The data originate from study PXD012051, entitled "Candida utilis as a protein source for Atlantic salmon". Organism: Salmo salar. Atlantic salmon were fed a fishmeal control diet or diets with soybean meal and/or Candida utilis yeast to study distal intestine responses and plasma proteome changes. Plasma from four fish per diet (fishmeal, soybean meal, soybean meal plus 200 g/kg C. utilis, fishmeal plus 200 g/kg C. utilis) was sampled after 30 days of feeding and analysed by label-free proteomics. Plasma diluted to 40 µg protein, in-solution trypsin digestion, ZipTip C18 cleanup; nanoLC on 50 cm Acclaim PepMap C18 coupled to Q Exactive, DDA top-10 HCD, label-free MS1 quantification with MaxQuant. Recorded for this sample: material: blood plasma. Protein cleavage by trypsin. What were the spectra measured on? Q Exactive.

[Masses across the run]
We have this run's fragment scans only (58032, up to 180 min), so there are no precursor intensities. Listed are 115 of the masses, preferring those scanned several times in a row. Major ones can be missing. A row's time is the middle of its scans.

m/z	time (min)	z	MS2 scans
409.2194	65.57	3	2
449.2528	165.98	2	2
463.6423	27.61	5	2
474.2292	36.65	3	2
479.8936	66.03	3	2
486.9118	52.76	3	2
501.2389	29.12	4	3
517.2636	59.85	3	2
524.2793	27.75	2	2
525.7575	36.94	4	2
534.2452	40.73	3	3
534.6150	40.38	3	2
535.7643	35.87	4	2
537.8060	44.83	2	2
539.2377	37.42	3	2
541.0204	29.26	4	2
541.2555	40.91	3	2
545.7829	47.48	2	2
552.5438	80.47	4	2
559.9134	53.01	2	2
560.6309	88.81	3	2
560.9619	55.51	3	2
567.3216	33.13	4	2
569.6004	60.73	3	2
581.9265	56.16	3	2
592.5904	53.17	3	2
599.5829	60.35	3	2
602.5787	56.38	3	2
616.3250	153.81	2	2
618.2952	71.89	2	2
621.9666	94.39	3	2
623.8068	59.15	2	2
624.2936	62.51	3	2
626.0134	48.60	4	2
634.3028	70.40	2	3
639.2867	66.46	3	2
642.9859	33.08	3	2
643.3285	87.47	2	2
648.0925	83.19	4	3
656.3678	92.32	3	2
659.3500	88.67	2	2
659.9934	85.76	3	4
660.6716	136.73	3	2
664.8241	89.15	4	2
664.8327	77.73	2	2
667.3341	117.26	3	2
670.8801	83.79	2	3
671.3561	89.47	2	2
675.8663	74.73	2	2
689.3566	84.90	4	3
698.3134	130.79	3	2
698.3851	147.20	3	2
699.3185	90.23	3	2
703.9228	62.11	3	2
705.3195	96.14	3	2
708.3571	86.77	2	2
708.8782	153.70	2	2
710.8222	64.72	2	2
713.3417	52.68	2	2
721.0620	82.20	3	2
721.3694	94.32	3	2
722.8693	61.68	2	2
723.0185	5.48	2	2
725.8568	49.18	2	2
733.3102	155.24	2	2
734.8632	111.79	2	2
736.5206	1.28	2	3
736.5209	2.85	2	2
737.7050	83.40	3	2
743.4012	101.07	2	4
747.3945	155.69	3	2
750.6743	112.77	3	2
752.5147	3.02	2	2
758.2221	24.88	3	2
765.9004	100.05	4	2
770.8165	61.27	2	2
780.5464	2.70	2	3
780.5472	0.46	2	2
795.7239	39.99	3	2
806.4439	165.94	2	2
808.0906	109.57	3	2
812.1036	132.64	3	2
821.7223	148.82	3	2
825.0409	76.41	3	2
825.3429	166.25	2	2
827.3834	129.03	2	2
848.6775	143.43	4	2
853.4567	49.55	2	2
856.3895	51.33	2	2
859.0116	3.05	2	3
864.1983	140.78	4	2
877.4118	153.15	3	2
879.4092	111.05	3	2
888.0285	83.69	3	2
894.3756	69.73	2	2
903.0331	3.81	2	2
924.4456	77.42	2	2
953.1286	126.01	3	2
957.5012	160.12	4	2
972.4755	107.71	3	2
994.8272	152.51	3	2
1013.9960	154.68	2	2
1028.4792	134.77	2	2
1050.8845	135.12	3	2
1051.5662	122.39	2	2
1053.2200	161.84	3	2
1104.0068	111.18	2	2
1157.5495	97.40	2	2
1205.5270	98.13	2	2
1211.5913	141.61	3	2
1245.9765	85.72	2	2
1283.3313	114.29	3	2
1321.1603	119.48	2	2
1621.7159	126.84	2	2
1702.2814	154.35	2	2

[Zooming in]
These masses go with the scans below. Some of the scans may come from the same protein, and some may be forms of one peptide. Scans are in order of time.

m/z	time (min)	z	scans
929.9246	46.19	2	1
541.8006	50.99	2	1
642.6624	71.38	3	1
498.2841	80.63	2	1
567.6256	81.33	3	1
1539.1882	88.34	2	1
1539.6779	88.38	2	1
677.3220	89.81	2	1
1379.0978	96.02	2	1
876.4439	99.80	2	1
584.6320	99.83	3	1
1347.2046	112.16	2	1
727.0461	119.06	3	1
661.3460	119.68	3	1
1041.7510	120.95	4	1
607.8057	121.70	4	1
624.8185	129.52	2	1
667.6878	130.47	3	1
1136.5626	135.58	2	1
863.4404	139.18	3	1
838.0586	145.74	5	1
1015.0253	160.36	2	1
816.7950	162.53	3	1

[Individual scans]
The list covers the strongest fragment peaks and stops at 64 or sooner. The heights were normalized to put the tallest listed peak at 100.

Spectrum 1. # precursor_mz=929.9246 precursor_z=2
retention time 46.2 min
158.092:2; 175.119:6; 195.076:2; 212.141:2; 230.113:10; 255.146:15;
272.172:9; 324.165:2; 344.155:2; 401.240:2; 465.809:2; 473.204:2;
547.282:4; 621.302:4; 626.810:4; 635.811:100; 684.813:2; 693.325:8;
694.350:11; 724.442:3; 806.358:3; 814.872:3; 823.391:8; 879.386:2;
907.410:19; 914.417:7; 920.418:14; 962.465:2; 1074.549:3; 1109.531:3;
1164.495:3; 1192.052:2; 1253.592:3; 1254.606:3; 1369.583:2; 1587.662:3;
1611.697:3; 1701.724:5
Peptide candidates:
1. TQNEDGSFREFSTSPR picked at isotope +1 (confidence 0.99)
Peak assignments:
ion	m/z
y11++	635.81
y2-NH3+	255.15
parent-H2O++	920.42
y6+	694.35
b2+	230.11
y2+	272.17
y7+	823.39
y12++	693.33
y1+	175.12
y5+	547.28
y11-H2O++	626.81
y7-NH3+	806.36
y11-NH3+ isotope	1254.61
y11-NH3+	1253.59
y14-NH3+	1611.70
y14++	814.87
y9-NH3+	1109.53
b10+	1164.50
y8-NH3+	962.47
y12-NH3++	684.81
b4+	473.20
b3+	344.16
y1-NH3+	158.09

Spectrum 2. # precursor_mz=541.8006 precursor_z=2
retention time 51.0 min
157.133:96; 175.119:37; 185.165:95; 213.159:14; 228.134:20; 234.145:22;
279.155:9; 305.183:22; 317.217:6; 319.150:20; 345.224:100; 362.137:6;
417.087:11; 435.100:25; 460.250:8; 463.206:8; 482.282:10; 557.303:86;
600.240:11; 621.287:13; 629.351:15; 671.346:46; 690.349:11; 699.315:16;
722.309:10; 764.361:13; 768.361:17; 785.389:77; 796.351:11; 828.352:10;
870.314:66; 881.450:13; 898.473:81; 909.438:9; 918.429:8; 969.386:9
Peptide candidates:
1. AILNNPDGLR (confidence 0.99)
Peak assignments:
ion	m/z
y3+	345.22
a2+	157.13
y5+	557.30
y8+	898.47
y7+	785.39
y6+	671.35
y1+	175.12
int(LN)	228.13
y7-NH3+	768.36
y8-NH3+	881.45
y5++	279.16
y4+	460.25

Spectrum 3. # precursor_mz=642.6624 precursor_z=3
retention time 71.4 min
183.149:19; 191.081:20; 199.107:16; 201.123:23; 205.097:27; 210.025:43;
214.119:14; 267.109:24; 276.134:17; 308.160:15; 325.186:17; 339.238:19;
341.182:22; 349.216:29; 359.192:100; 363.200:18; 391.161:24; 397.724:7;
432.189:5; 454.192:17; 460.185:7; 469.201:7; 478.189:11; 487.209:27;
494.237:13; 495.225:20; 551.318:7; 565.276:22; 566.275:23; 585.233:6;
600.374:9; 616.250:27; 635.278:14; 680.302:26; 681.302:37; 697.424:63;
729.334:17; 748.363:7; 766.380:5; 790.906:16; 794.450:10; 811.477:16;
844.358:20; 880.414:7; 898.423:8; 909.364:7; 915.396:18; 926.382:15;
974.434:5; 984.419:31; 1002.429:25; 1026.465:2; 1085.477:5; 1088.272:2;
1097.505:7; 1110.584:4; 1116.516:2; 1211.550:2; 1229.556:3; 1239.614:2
Peptide candidates:
1. YWHEIDASLNPLKPDK (confidence 0.99)
Peak assignments:
ion	m/z
y3+	359.19
y6+	697.42
b8-H2O+	984.42
y6++	349.22
b3+	487.21
b4+	616.25
b8+	1002.43
int(HE)	267.11
int(WHEI)	566.28
int(SL)	201.12
y3-H2O+	341.18
b6+	844.36
int(PLK)	339.24
b7+	915.40
int(LNP)	325.19
b5+	729.33
y5+	600.37
int(PLKPD)	551.32
b3-H2O+	469.20
y7-NH3++	397.72
b9-H2O+	1097.51
a8+	974.43
b10+	1229.56
b10-H2O+	1211.55

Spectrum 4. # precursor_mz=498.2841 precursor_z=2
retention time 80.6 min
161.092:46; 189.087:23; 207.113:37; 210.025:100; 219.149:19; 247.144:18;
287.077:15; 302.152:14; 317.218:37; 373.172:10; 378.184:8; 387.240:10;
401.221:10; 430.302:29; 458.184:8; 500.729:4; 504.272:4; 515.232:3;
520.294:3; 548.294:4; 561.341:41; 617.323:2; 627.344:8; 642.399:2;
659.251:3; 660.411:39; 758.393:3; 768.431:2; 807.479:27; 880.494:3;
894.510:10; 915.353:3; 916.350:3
Peptide candidates:
1. TSFVMIGIK (confidence 0.99)
Peak assignments:
ion	m/z
a2+	161.09
y5+	561.34
y6+	660.41
y3+	317.22
y4+	430.30
y7+	807.48
b2+	189.09
int(FV-CO)	219.15
int(FV)	247.14
int(MIG)	302.15
int(VMIG)	401.22
y8+	894.51
int(FVM)	378.18

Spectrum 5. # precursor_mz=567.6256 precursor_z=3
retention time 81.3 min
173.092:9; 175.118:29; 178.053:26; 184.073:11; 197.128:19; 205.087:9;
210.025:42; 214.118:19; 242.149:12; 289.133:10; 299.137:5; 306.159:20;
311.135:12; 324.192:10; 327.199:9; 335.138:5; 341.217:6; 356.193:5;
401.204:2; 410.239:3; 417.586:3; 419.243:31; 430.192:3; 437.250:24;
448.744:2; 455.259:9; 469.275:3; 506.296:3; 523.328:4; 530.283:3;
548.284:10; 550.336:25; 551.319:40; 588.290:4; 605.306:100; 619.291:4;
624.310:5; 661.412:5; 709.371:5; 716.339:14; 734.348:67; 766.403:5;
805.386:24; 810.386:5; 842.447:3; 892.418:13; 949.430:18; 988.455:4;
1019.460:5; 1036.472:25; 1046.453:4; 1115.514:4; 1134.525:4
Peptide candidates:
1. QLVNLPSGSAEGEIMR (confidence 0.99)
Peak assignments:
ion	m/z
y5+	605.31
y6+	734.35
b5-NH3+	551.32
y3+	419.24
y1+	175.12
y10+	1036.47
b5-H2O+	550.34
y7+	805.39
b4-H2O+	437.25
y2+	306.16
int(VN)	214.12
y9+	949.43
y6-H2O+	716.34
y8+	892.42
b2+	242.15
y2-NH3+	289.13
b3-NH3+	324.19
y4+	548.28
b4+	455.26
int(LVN)	327.20
b3+	341.22
y11-H2O+	1115.51

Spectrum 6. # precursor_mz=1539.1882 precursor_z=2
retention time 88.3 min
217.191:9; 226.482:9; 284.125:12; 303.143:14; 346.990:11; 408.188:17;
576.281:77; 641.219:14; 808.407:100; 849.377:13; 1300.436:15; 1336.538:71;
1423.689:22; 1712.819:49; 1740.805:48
Peptide candidates:
1. YRYPLDSQATVEMWPTEC[Carbamidomethyl]EGSPAC[Carbamidomethyl]TK picked at isotope +1 (confidence 0.60)
2. another sequence or form (confidence 0.40)
Peak assignments:
ion	m/z
b6+	808.41
y5+	576.28
y12+	1336.54
a14+	1712.82
b14+	1740.81
b12+	1423.69
y3+	408.19
b2-NH3+	303.14
y8+	849.38

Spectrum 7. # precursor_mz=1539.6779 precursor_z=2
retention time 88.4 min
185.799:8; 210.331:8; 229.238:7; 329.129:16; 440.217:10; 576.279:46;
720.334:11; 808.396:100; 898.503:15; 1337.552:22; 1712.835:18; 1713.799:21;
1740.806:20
Peptide candidates:
1. YRYPLDSQATVEMWPTEC[Carbamidomethyl]EGSPAC[Carbamidomethyl]TK picked at isotope +2 (confidence 0.60)
2. another sequence or form (confidence 0.40)
Peak assignments:
ion	m/z
b6+	808.40
y5+	576.28
b14+	1740.81
int(PAC[Carbamidomethyl])	329.13
y7+	720.33

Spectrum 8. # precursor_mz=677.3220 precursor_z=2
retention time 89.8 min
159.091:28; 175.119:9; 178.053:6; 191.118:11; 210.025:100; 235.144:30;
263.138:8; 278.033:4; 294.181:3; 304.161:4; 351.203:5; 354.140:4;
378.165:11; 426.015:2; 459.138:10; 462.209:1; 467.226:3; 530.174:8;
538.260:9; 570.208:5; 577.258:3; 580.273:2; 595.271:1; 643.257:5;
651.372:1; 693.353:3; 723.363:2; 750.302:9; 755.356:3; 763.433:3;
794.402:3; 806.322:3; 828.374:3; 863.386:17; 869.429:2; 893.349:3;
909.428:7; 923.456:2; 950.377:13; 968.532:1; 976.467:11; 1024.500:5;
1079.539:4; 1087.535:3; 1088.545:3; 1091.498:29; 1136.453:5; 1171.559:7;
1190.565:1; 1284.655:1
Peptide candidates:
1. YVDILN[Ammonia-loss]DYAER (confidence 0.75)
2. another sequence or form (confidence 0.25)
Peak assignments:
ion	m/z
a2+	235.14
y9+	1091.50
y7+	863.39
b3+	378.17
y8+	976.47
y1+	175.12
y4+	538.26
y6+	750.30
b2+	263.14
y2+	304.16
y10+	1190.57

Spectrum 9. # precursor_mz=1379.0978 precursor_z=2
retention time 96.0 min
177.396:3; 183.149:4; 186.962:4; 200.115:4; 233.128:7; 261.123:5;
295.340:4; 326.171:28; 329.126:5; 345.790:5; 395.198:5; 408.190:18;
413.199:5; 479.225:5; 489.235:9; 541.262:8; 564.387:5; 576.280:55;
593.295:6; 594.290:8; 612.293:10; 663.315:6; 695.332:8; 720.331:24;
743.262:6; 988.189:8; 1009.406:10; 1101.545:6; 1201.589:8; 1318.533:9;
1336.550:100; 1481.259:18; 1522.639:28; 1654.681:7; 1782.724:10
Peptide candidates:
1. YPLDSQATVEMWPTEC[Carbamidomethyl]EGSPAC[Carbamidomethyl]TK (confidence 0.90)
Peak assignments:
ion	m/z
y12+	1336.55
y5+	576.28
y13+	1522.64
int(PLD)	326.17
y7+	720.33
y3+	408.19
y15+	1782.72
y9+	1009.41
b4+	489.24
y12-H2O+	1318.53
int(PLDSQ)	541.26
a2+	233.13
y6+	663.32
y4+	479.23
b2+	261.12
int(PAC[Carbamidomethyl])	329.13

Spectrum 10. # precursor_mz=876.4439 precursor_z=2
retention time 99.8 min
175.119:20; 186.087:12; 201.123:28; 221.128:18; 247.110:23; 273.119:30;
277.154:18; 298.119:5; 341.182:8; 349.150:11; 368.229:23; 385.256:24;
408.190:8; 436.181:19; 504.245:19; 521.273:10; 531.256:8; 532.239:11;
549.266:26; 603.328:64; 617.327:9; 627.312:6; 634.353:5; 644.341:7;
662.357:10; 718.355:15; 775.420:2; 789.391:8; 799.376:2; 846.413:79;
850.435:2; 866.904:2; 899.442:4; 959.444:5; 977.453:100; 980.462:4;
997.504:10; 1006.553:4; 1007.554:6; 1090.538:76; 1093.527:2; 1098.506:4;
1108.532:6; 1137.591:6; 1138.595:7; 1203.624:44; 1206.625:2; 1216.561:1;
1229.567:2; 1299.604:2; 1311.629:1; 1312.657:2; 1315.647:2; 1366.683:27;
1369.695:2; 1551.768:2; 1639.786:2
Peptide candidates:
1. ISGQYLIMGADSMPIR (confidence 0.99)
Peak assignments:
ion	m/z
y9+	977.45
y8+	846.41
y10+	1090.54
y5+	603.33
y11+	1203.62
int(SGQ)	273.12
b2+	201.12
y12+	1366.68
b5+	549.27
y3+	385.26
y3-NH3+	368.23
y1+	175.12
int(SGQY)	436.18
int(YL)	277.15
y6+	718.36
int(GQ)	186.09
int(GQY)	349.15
b5-NH3+	532.24
a5+	521.27
b5-H2O+	531.26
y7+	789.39
b6-H2O+	644.34
y9-H2O+	959.44
y14+	1551.77

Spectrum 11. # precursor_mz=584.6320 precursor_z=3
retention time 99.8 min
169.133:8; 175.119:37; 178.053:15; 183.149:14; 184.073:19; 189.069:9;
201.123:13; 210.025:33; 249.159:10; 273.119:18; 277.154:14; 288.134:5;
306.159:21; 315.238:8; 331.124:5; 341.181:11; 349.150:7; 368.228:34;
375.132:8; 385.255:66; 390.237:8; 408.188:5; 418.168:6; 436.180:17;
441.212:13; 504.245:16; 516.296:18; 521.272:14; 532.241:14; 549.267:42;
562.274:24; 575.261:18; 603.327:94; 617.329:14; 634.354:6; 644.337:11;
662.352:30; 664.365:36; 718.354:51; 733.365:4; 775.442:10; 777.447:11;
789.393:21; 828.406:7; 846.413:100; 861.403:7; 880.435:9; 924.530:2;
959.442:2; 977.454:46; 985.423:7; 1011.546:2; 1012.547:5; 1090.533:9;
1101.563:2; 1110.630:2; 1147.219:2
Same neutral mass as scan 10, at another charge and at about the same time. The peaks in common include scan 10's y1+, y3+, y5+, y6+, y7+, y8+, y9+ and y10+.
Peptide candidates:
1. ISGQYLIMGADSMPIR (confidence 0.99)
Peak assignments:
ion	m/z
y8+	846.41
y5+	603.33
y3+	385.26
y6+	718.35
y9+	977.45
b5+	549.27
y1+	175.12
y3-NH3+	368.23
b6+	662.35
y7+	789.39
int(SGQ)	273.12
y4+	516.30
int(SGQY)	436.18
b5-NH3+	532.24
int(YL)	277.15
a5+	521.27
b2+	201.12
b6-H2O+	644.34
int(YL-CO)	249.16
y10+	1090.53
int(MG)	189.07
int(YLI)	390.24
int(MGAD)	375.13
int(GQY)	349.15
y8-H2O+	828.41
a6+	634.35
int(GADS)	331.12
y9-H2O+	959.44

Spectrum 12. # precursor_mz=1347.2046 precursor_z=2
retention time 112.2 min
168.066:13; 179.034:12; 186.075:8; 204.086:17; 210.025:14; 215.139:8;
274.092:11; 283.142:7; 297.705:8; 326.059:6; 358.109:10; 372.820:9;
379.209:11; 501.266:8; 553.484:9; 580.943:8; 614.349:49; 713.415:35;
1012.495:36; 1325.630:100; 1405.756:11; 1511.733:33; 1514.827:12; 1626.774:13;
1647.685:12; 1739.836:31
Peptide candidates:
1. ITGDKVVLQLDSVPTDQFVC[Carbamidomethyl]VGFR (confidence 0.90)
Peak assignments:
ion	m/z
y11+	1325.63
b6+	614.35
y8+	1012.50
b7+	713.42
y13+	1511.73
y15+	1739.84
y14+	1626.77
y3+	379.21
b2+	215.14

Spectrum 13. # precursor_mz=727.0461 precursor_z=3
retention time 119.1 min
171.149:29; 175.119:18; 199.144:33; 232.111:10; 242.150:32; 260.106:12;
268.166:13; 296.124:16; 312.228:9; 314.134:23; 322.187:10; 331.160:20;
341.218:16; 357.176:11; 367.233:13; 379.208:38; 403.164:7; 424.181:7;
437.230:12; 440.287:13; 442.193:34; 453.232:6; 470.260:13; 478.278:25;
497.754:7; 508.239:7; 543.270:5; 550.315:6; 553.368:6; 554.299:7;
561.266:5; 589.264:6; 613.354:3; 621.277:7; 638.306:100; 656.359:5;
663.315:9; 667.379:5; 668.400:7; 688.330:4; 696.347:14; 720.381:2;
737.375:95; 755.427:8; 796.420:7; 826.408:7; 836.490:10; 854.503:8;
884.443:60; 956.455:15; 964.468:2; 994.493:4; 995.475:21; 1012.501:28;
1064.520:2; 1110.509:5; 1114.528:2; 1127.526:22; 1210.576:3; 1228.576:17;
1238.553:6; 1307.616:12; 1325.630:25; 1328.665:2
Relative to scan 12, the neutral mass is about 514.28 Da lighter. The peaks in common include scan 12's y3+, y8+ and y11+.
Peptide candidates:
1. VVLQLDSVPTDQFVC[Carbamidomethyl]VGFR (confidence 0.99)
Peak assignments:
ion	m/z
y5+	638.31
y6+	737.38
y7+	884.44
y3+	379.21
int(PTDQ)	442.19
b2+	199.14
int(LQ)	242.15
a2+	171.15
y8+	1012.50
y4+	478.28
y11+	1325.63
int(PTD)	314.13
y9+	1127.53
y8-NH3+	995.48
y1+	175.12
y10+	1228.58
int(PTD-H2O)	296.12
int(VLQ)	341.22
b4+	440.29
int(LQLD)	470.26
y11-H2O+	1307.62
int(VC[Carbamidomethyl])	260.11
int(QLD)	357.18
int(VC[Carbamidomethyl]-CO)	232.11
b8-H2O+	836.49
y2+	322.19
b3+	312.23
y11++	663.32
b8+	854.50
b7+	755.43
b6+	668.40
y5-NH3+	621.28
int(PTDQF)	589.26
b5+	553.37
y9-NH3+	1110.51
int(PTDQFV)	688.33
y10-H2O+	1210.58

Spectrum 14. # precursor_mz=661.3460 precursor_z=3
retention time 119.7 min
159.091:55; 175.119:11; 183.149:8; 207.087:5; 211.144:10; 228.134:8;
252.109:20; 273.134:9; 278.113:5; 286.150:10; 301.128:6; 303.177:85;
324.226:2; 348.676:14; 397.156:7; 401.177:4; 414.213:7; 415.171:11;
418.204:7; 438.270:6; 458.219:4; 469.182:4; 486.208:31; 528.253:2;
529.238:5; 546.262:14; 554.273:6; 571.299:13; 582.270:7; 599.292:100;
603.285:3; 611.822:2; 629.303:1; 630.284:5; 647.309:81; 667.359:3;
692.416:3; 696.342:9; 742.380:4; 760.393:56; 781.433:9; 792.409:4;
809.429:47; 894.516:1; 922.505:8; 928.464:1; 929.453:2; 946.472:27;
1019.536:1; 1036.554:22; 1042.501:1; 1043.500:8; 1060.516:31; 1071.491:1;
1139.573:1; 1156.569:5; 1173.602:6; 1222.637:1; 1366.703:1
Peptide candidates:
1. HNYALPIINWLTQDQR (confidence 0.99)
Peak assignments:
ion	m/z
b5+	599.29
y2+	303.18
y5+	647.31
y6+	760.39
imm(W)	159.09
b7+	809.43
b4+	486.21
y8+	1060.52
y7+	946.47
b9+	1036.55
b2+	252.11
y4+	546.26
b6++	348.68
a5+	571.30
b3+	415.17
y1+	175.12
int(LP)	211.14
y2-NH3+	286.15
int(NW-CO)	273.13
b6+	696.34
a7+	781.43
int(LP-CO)	183.15
b8+	922.51
int(IN)	228.13
int(INW)	414.21
b5-NH3+	582.27
y3+	418.20
y9+	1173.60
int(PIIN)	438.27
int(NW)	301.13
y9-NH3+	1156.57
int(NY)	278.11
y4-NH3+	529.24
y5-NH3+	630.28
b4-NH3+	469.18
b7-NH3+	792.41
y3-NH3+	401.18
y6-H2O+	742.38
y7-NH3+	929.45
int(LPI)	324.23
b10++	611.82
y4-H2O+	528.25
y5-H2O+	629.30
y11-NH3+	1366.70
b9-NH3+	1019.54
y8-H2O+	1042.50
b10+	1222.64
y7-H2O+	928.46
a8+	894.52

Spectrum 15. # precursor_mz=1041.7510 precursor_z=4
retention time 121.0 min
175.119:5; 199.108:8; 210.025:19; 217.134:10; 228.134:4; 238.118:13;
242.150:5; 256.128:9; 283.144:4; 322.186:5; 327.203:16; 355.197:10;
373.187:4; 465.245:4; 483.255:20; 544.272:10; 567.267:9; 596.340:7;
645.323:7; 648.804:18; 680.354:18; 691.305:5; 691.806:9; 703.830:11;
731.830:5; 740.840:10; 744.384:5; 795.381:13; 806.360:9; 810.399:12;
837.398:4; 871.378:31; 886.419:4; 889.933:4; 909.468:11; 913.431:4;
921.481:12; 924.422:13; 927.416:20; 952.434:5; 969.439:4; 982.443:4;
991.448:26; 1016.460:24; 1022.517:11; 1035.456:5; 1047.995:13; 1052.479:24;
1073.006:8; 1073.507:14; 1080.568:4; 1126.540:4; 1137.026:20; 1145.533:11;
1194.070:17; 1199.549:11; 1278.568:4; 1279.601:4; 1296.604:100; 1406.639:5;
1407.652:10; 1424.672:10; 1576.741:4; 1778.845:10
Peptide candidates:
1. YKPPPNEAFTDSSHTVMEIQLPTGVQPFQEDLNMFR (confidence 0.90)
Peak assignments:
ion	m/z
y10+	1296.60
b18++	1016.46
y8+	1052.48
b20++	1137.03
int(PTGVQ)	483.26
y5+	680.35
y10++	648.80
b19++ isotope	1073.51
y7+	924.42
y6+	795.38
int(PTG-H2O)	238.12
y9+	1199.55
y11-H2O++	703.83
y11-NH3+	1407.65
int(PTGV)	355.20
y11+	1424.67
y15+	1778.85
y4+	567.27
int(PTG)	256.13
b19++	1073.01
int(PT)	199.11
y2+	322.19
int(IQ)	242.15
y1+	175.12
y11-H2O+	1406.64
y8-NH3+	1035.46
int(QPF)	373.19
b16++	886.42
y15++	889.93
int(VQ)	228.13

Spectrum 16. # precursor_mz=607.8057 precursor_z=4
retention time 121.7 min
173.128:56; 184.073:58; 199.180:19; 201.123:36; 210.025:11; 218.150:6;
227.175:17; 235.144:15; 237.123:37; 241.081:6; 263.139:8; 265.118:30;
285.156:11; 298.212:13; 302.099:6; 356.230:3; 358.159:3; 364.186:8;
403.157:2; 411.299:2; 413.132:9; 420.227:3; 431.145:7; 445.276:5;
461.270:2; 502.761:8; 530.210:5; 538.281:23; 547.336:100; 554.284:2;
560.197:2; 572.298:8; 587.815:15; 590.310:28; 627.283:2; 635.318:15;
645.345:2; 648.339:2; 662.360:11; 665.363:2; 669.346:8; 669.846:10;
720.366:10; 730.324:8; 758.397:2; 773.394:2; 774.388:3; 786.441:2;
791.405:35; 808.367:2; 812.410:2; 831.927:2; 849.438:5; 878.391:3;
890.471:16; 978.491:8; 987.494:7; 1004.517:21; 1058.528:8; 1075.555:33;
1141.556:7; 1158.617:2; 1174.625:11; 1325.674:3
Peptide candidates:
1. SIVEEGDFITYVANVEDPFKR (confidence 0.99)
Peak assignments:
ion	m/z
y4+	547.34
a2+	173.13
int(TY-CO)	237.12
b2+	201.12
y6+	791.41
y9+	1075.56
int(TY)	265.12
y9++	538.28
y8+	1004.52
y7+	890.47
y10++	587.82
int(YV-CO)	235.14
y5+	662.36
y10+	1174.63
int(VAN)	285.16
y11++ isotope	669.85
y11++	669.35
b7+	730.32
int(YV)	263.14
y8++	502.76
int(TYV)	364.19
y9-NH3+	1058.53
y8-NH3+	987.49
int(EGD)	302.10
int(VEE)	358.16
y6-H2O+	773.39

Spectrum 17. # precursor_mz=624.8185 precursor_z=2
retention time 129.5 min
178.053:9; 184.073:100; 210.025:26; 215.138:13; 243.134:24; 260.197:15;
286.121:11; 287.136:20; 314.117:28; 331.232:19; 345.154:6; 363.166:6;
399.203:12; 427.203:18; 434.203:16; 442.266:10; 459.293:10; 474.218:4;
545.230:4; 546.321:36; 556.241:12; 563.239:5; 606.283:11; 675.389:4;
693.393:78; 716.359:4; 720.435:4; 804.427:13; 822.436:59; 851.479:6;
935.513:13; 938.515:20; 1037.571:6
Peptide candidates:
1. C[Pyro-carbamidomethyl]GLLEFSQALK (confidence 0.70)
2. another sequence or form (confidence 0.30)
Peak assignments:
ion	m/z
y6+	693.39
y7+	822.44
y5+	546.32
b3+	314.12
int(LE)	243.13
int(SQA)	287.14
y3+	331.23
b4+	427.20
int(FSQA)	434.20
y2+	260.20
int(LE-CO)	215.14
y8+	935.51
y7-H2O+	804.43
a4+	399.20
b5+	556.24
a3+	286.12
y4+	459.29
y4-NH3+	442.27
int(FSQ)	363.17
int(FSQ-H2O)	345.15
y6-H2O+	675.39

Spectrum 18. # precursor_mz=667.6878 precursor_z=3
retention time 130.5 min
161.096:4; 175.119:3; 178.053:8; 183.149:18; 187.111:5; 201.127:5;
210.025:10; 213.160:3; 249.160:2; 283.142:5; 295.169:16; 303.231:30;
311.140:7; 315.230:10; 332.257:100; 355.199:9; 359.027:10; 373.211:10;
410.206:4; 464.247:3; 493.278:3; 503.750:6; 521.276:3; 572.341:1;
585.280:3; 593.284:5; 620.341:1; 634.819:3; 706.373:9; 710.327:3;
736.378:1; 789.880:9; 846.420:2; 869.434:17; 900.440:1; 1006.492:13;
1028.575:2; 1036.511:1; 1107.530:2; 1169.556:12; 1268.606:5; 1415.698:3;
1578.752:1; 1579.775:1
Peptide candidates:
1. VLPIYFVYHYLETTSR (confidence 0.99)
Peak assignments:
ion	m/z
y7+	869.43
y8+	1006.49
y9+	1169.56
y6+	706.37
y12++	789.88
y8++	503.75
y5+	593.28
int(YFV)	410.21
int(PIYF)	521.28
y9++	585.28
b2+	213.16
y4+	464.25
y10++	634.82
y1+	175.12
y11+	1415.70
y13++	846.42
int(PIYFV)	620.34
y12+	1578.75

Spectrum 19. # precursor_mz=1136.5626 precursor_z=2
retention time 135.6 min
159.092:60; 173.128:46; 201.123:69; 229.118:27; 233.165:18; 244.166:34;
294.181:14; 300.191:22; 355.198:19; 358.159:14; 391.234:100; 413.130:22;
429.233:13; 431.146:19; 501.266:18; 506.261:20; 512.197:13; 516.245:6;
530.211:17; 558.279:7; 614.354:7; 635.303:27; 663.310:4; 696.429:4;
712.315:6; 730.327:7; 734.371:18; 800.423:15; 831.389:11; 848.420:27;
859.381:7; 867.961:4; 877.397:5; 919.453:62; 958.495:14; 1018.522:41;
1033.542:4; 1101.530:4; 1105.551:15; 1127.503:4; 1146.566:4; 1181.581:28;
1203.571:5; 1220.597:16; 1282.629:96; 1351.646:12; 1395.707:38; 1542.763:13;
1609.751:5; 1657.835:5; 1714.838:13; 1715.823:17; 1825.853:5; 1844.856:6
Compared with scan 16, this peptide measures about 156.08 Da lighter. Shared peaks include scan 16's b2+ and b7+. Shifted by that mass: scan 16's y7+ to 734.37 (y6+ here), y8+ to 848.42 (y7+ here), y9+ to 919.45 (y8+ here), y10+ to 1018.52 (y9+ here).
Peptide candidates:
1. SIVEEGDFITYVANVEDPFK (confidence 0.90)
Peak assignments:
ion	m/z
y3+	391.23
y11+	1282.63
b2+	201.12
y8+	919.45
a2+	173.13
y9+	1018.52
y12+	1395.71
y10+	1181.58
y7+	848.42
int(VE)	229.12
y5+	635.30
b3+	300.19
y4+	506.26
y6+	734.37
int(VEE)	358.16
y2+	294.18
b4+	429.23
y15+	1714.84
y7-NH3+	831.39
b7+	730.33
b5+	558.28
b8-H2O+	859.38
b7-H2O+	712.32
b8+	877.40
y16-H2O+	1825.85

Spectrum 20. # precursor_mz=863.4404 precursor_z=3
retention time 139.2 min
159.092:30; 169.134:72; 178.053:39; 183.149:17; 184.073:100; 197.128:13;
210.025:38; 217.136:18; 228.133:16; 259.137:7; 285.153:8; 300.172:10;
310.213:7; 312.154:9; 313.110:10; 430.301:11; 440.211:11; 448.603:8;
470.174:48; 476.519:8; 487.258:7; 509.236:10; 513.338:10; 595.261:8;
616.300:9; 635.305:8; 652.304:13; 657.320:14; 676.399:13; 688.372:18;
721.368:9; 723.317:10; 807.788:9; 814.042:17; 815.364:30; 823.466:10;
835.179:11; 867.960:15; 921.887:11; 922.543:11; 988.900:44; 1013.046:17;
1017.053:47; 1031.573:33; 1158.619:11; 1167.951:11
Peptide candidates:
1. VQGASVDPVDQSVFFTSFVM[Oxidation]IGIK picked at isotope +1 (confidence 0.85)
2. another sequence or form (confidence 0.15)
Peak assignments:
ion	m/z
b2+	228.13
b7+	657.32
y6+	676.40
y10+	1158.62
y4+	430.30
y7+	823.47
y5-CH4SO+	513.34
b3+	285.15

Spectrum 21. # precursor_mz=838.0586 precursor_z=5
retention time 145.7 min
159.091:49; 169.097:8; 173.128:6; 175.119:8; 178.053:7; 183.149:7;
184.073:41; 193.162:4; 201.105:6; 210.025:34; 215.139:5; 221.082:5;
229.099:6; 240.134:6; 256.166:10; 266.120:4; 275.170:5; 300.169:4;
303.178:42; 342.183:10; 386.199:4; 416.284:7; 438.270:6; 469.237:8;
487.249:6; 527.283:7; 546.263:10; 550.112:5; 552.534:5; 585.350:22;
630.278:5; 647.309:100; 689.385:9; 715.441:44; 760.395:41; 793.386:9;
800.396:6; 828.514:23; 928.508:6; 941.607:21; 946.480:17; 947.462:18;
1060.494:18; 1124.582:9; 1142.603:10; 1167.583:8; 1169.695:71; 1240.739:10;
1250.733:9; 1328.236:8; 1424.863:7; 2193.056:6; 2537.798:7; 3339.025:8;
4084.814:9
Peptide candidates:
1. VSAQTVETTSYVLLTGLIKAKHNYALPIINWLTQDQR picked at isotope +1 (confidence 0.40)
2. VSAQTVETTSYVLLTGLIKAKHN[Deamidated]YALPIINWLTQDQR (confidence 0.10)
3. VSAQTVETTSYVLLTGLIKAKHNYALPIIN[Deamidated]WLTQDQR (confidence 0.10)
4. another sequence or form (confidence 0.40)
Peak assignments (best match):
ion	m/z
y5+	647.31
imm(W)	159.09
y2+	303.18
y6+	760.40
y7+	946.48
y4+	546.26
b5-H2O+	469.24
y1+	175.12
b2-H2O+	169.10
b5+	487.25
int(PIIN)	438.27
b3-H2O+	240.13
y5-NH3+	630.28
b4+	386.20

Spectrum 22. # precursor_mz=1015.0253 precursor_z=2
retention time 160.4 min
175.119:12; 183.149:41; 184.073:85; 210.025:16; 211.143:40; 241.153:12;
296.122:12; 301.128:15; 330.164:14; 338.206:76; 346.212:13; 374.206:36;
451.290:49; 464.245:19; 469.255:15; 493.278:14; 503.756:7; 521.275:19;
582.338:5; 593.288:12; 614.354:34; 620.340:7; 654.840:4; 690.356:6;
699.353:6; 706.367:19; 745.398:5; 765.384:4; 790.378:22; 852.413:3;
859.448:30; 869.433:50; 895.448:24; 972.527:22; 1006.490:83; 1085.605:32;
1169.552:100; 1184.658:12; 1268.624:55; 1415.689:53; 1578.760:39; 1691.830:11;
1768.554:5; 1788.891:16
Relative to scan 18, this peptide measures about 27.99 Da heavier. Recurring here: scan 18's y5+, y6+, y7+, y8+, y8++, y9+, y11+ and y12+. Shifted by that mass: that scan's b2+ to 241.15.
Peptide candidates:
1. [Formyl]-VLPIYFVYHYLETTSR (confidence 0.90)
Peak assignments:
ion	m/z
y9+	1169.55
y8+	1006.49
b3+	338.21
y10+	1268.62
y11+	1415.69
y7+	869.43
b4+	451.29
int(LP-CO)	183.15
int(LP)	211.14
y12+	1578.76
int(PIY)	374.21
b5+	614.35
y4+	464.25
int(PIYF)	521.28
y6+	706.37
y14+	1788.89
int(YH)	301.13
y5+	593.29
y1+	175.12
b2+	241.15
y13+	1691.83
y8++	503.76
int(PIYFV)	620.34
y7-NH3+	852.41

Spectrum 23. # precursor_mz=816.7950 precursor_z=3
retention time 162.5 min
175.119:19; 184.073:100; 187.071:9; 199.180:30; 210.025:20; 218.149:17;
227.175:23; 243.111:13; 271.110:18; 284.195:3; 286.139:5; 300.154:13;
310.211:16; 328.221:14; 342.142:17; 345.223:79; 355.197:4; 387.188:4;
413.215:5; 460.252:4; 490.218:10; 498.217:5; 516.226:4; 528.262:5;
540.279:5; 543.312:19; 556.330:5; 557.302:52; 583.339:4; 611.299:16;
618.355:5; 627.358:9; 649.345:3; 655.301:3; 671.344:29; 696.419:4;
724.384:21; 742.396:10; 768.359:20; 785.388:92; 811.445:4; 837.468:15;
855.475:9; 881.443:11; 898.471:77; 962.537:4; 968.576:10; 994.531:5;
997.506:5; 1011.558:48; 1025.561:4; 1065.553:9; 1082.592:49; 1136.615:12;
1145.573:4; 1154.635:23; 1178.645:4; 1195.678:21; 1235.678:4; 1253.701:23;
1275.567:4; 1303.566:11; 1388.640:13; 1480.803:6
Against scan 2, this peptide measures about 1365.78 Da heavier. The peaks in common include scan 2's y1+, y3+, y4+, y5+, y6+, y7+ and y8+.
Peptide candidates:
1. LLTIN[Deamidated]GEILGEVLAILNNPDGLR (confidence 0.98)
Peak assignments:
ion	m/z
y7+	785.39
y3+	345.22
y8+	898.47
y5+	557.30
y10+	1082.59
y9+	1011.56
a2+	199.18
y6+	671.34
b12+	1253.70
b11+	1154.64
b2+	227.18
y11+	1195.68
b7-H2O+	724.38
y7-NH3+	768.36
y1+	175.12
b3-H2O+	310.21
b8-H2O+	837.47
b3+	328.22
int(GEI)	300.15
b11-H2O+	1136.62
y8-NH3+	881.44
b7+	742.40
b9+	968.58
int(GE)	187.07
y10-NH3+	1065.55
b8+	855.48
y14+	1480.80
int(IN[Deamidated]G)	286.14
y9-NH3+	994.53
y5-NH3+	540.28
b5+	556.33
y11-NH3+	1178.65
int(TIN[Deamidated]G)	387.19
b12-H2O+	1235.68
y4+	460.25
int(ILG)	284.20

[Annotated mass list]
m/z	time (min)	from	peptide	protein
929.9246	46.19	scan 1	TQNEDGSFREFSTSPR picked at isotope +1	Complement C5 isoform X1 (A0A1S3PRG9)
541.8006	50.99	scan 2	AILNNPDGLR	Complement C5 isoform X1 (A0A1S3PRG9)
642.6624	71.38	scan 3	YWHEIDASLNPLKPDK	Complement C5 isoform X1 (A0A1S3PRG9)
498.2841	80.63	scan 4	TSFVMIGIK	Complement C5 isoform X1 (A0A1S3PRG9)
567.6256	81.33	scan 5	QLVNLPSGSAEGEIMR	Complement C5 isoform X1 (A0A1S3PRG9)
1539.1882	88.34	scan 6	YRYPLDSQATVEMWPTEC[Carbamidomethyl]EGSPAC[Carbamidomethyl]TK picked at isotope +1 (uncertain)	Complement C5 isoform X1 (A0A1S3PRG9), if the peptide is right
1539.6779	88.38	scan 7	YRYPLDSQATVEMWPTEC[Carbamidomethyl]EGSPAC[Carbamidomethyl]TK picked at isotope +2 (uncertain)	Complement C5 isoform X1 (A0A1S3PRG9), if the peptide is right
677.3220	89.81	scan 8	YVDILN[Ammonia-loss]DYAER (uncertain)	Complement C5 isoform X1 (A0A1S3PRG9), if the peptide is right
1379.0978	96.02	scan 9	YPLDSQATVEMWPTEC[Carbamidomethyl]EGSPAC[Carbamidomethyl]TK	Complement C5 isoform X1 (A0A1S3PRG9)
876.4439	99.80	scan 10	ISGQYLIMGADSMPIR	Complement C5 isoform X1 (A0A1S3PRG9)
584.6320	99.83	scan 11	ISGQYLIMGADSMPIR	Complement C5 isoform X1 (A0A1S3PRG9)
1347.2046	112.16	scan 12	ITGDKVVLQLDSVPTDQFVC[Carbamidomethyl]VGFR	Complement C5 isoform X1 (A0A1S3PRG9)
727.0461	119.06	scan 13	VVLQLDSVPTDQFVC[Carbamidomethyl]VGFR	Complement C5 isoform X1 (A0A1S3PRG9)
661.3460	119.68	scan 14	HNYALPIINWLTQDQR	Complement C5 isoform X1 (A0A1S3PRG9)
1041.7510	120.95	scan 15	YKPPPNEAFTDSSHTVMEIQLPTGVQPFQEDLNMFR	Complement C5 isoform X1 (A0A1S3PRG9)
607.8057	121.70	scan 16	SIVEEGDFITYVANVEDPFKR	Complement C5 isoform X1 (A0A1S3PRG9)
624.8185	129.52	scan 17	C[Pyro-carbamidomethyl]GLLEFSQALK (uncertain)	Complement C5 isoform X1 (A0A1S3PRG9), if the peptide is right
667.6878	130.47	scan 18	VLPIYFVYHYLETTSR	Complement C5 isoform X1 (A0A1S3PRG9)
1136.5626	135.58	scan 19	SIVEEGDFITYVANVEDPFK	Complement C5 isoform X1 (A0A1S3PRG9)
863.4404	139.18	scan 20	VQGASVDPVDQSVFFTSFVM[Oxidation]IGIK picked at isotope +1	Complement C5 isoform X1 (A0A1S3PRG9)
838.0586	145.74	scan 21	VSAQTVETTSYVLLTGLIKAKHNYALPIINWLTQDQR picked at isotope +1 (only a guess)	Complement C5 isoform X1 (A0A1S3PRG9), if the peptide is right
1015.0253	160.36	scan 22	[Formyl]-VLPIYFVYHYLETTSR	Complement C5 isoform X1 (A0A1S3PRG9)
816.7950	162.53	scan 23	LLTIN[Deamidated]GEILGEVLAILNNPDGLR	Complement C5 isoform X1 (A0A1S3PRG9)

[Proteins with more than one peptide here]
- Scans 1, 2, 3, 4, 5, 9, 10, 11, 12, 13, 14, 15, 16, 18, 19, 20, 22 and 23: 16 peptides of Complement C5 isoform X1 (c5, A0A1S3PRG9). These scans cover residues 991-1045, 1127-1166, 1242-1257, 1279-1294, 1422-1457, 1469-1492, 1582-1602, 1628-1643 and 1652-1675 of its 1692 residues. Scans 6, 7, 8, 17 and 21 may belong here too.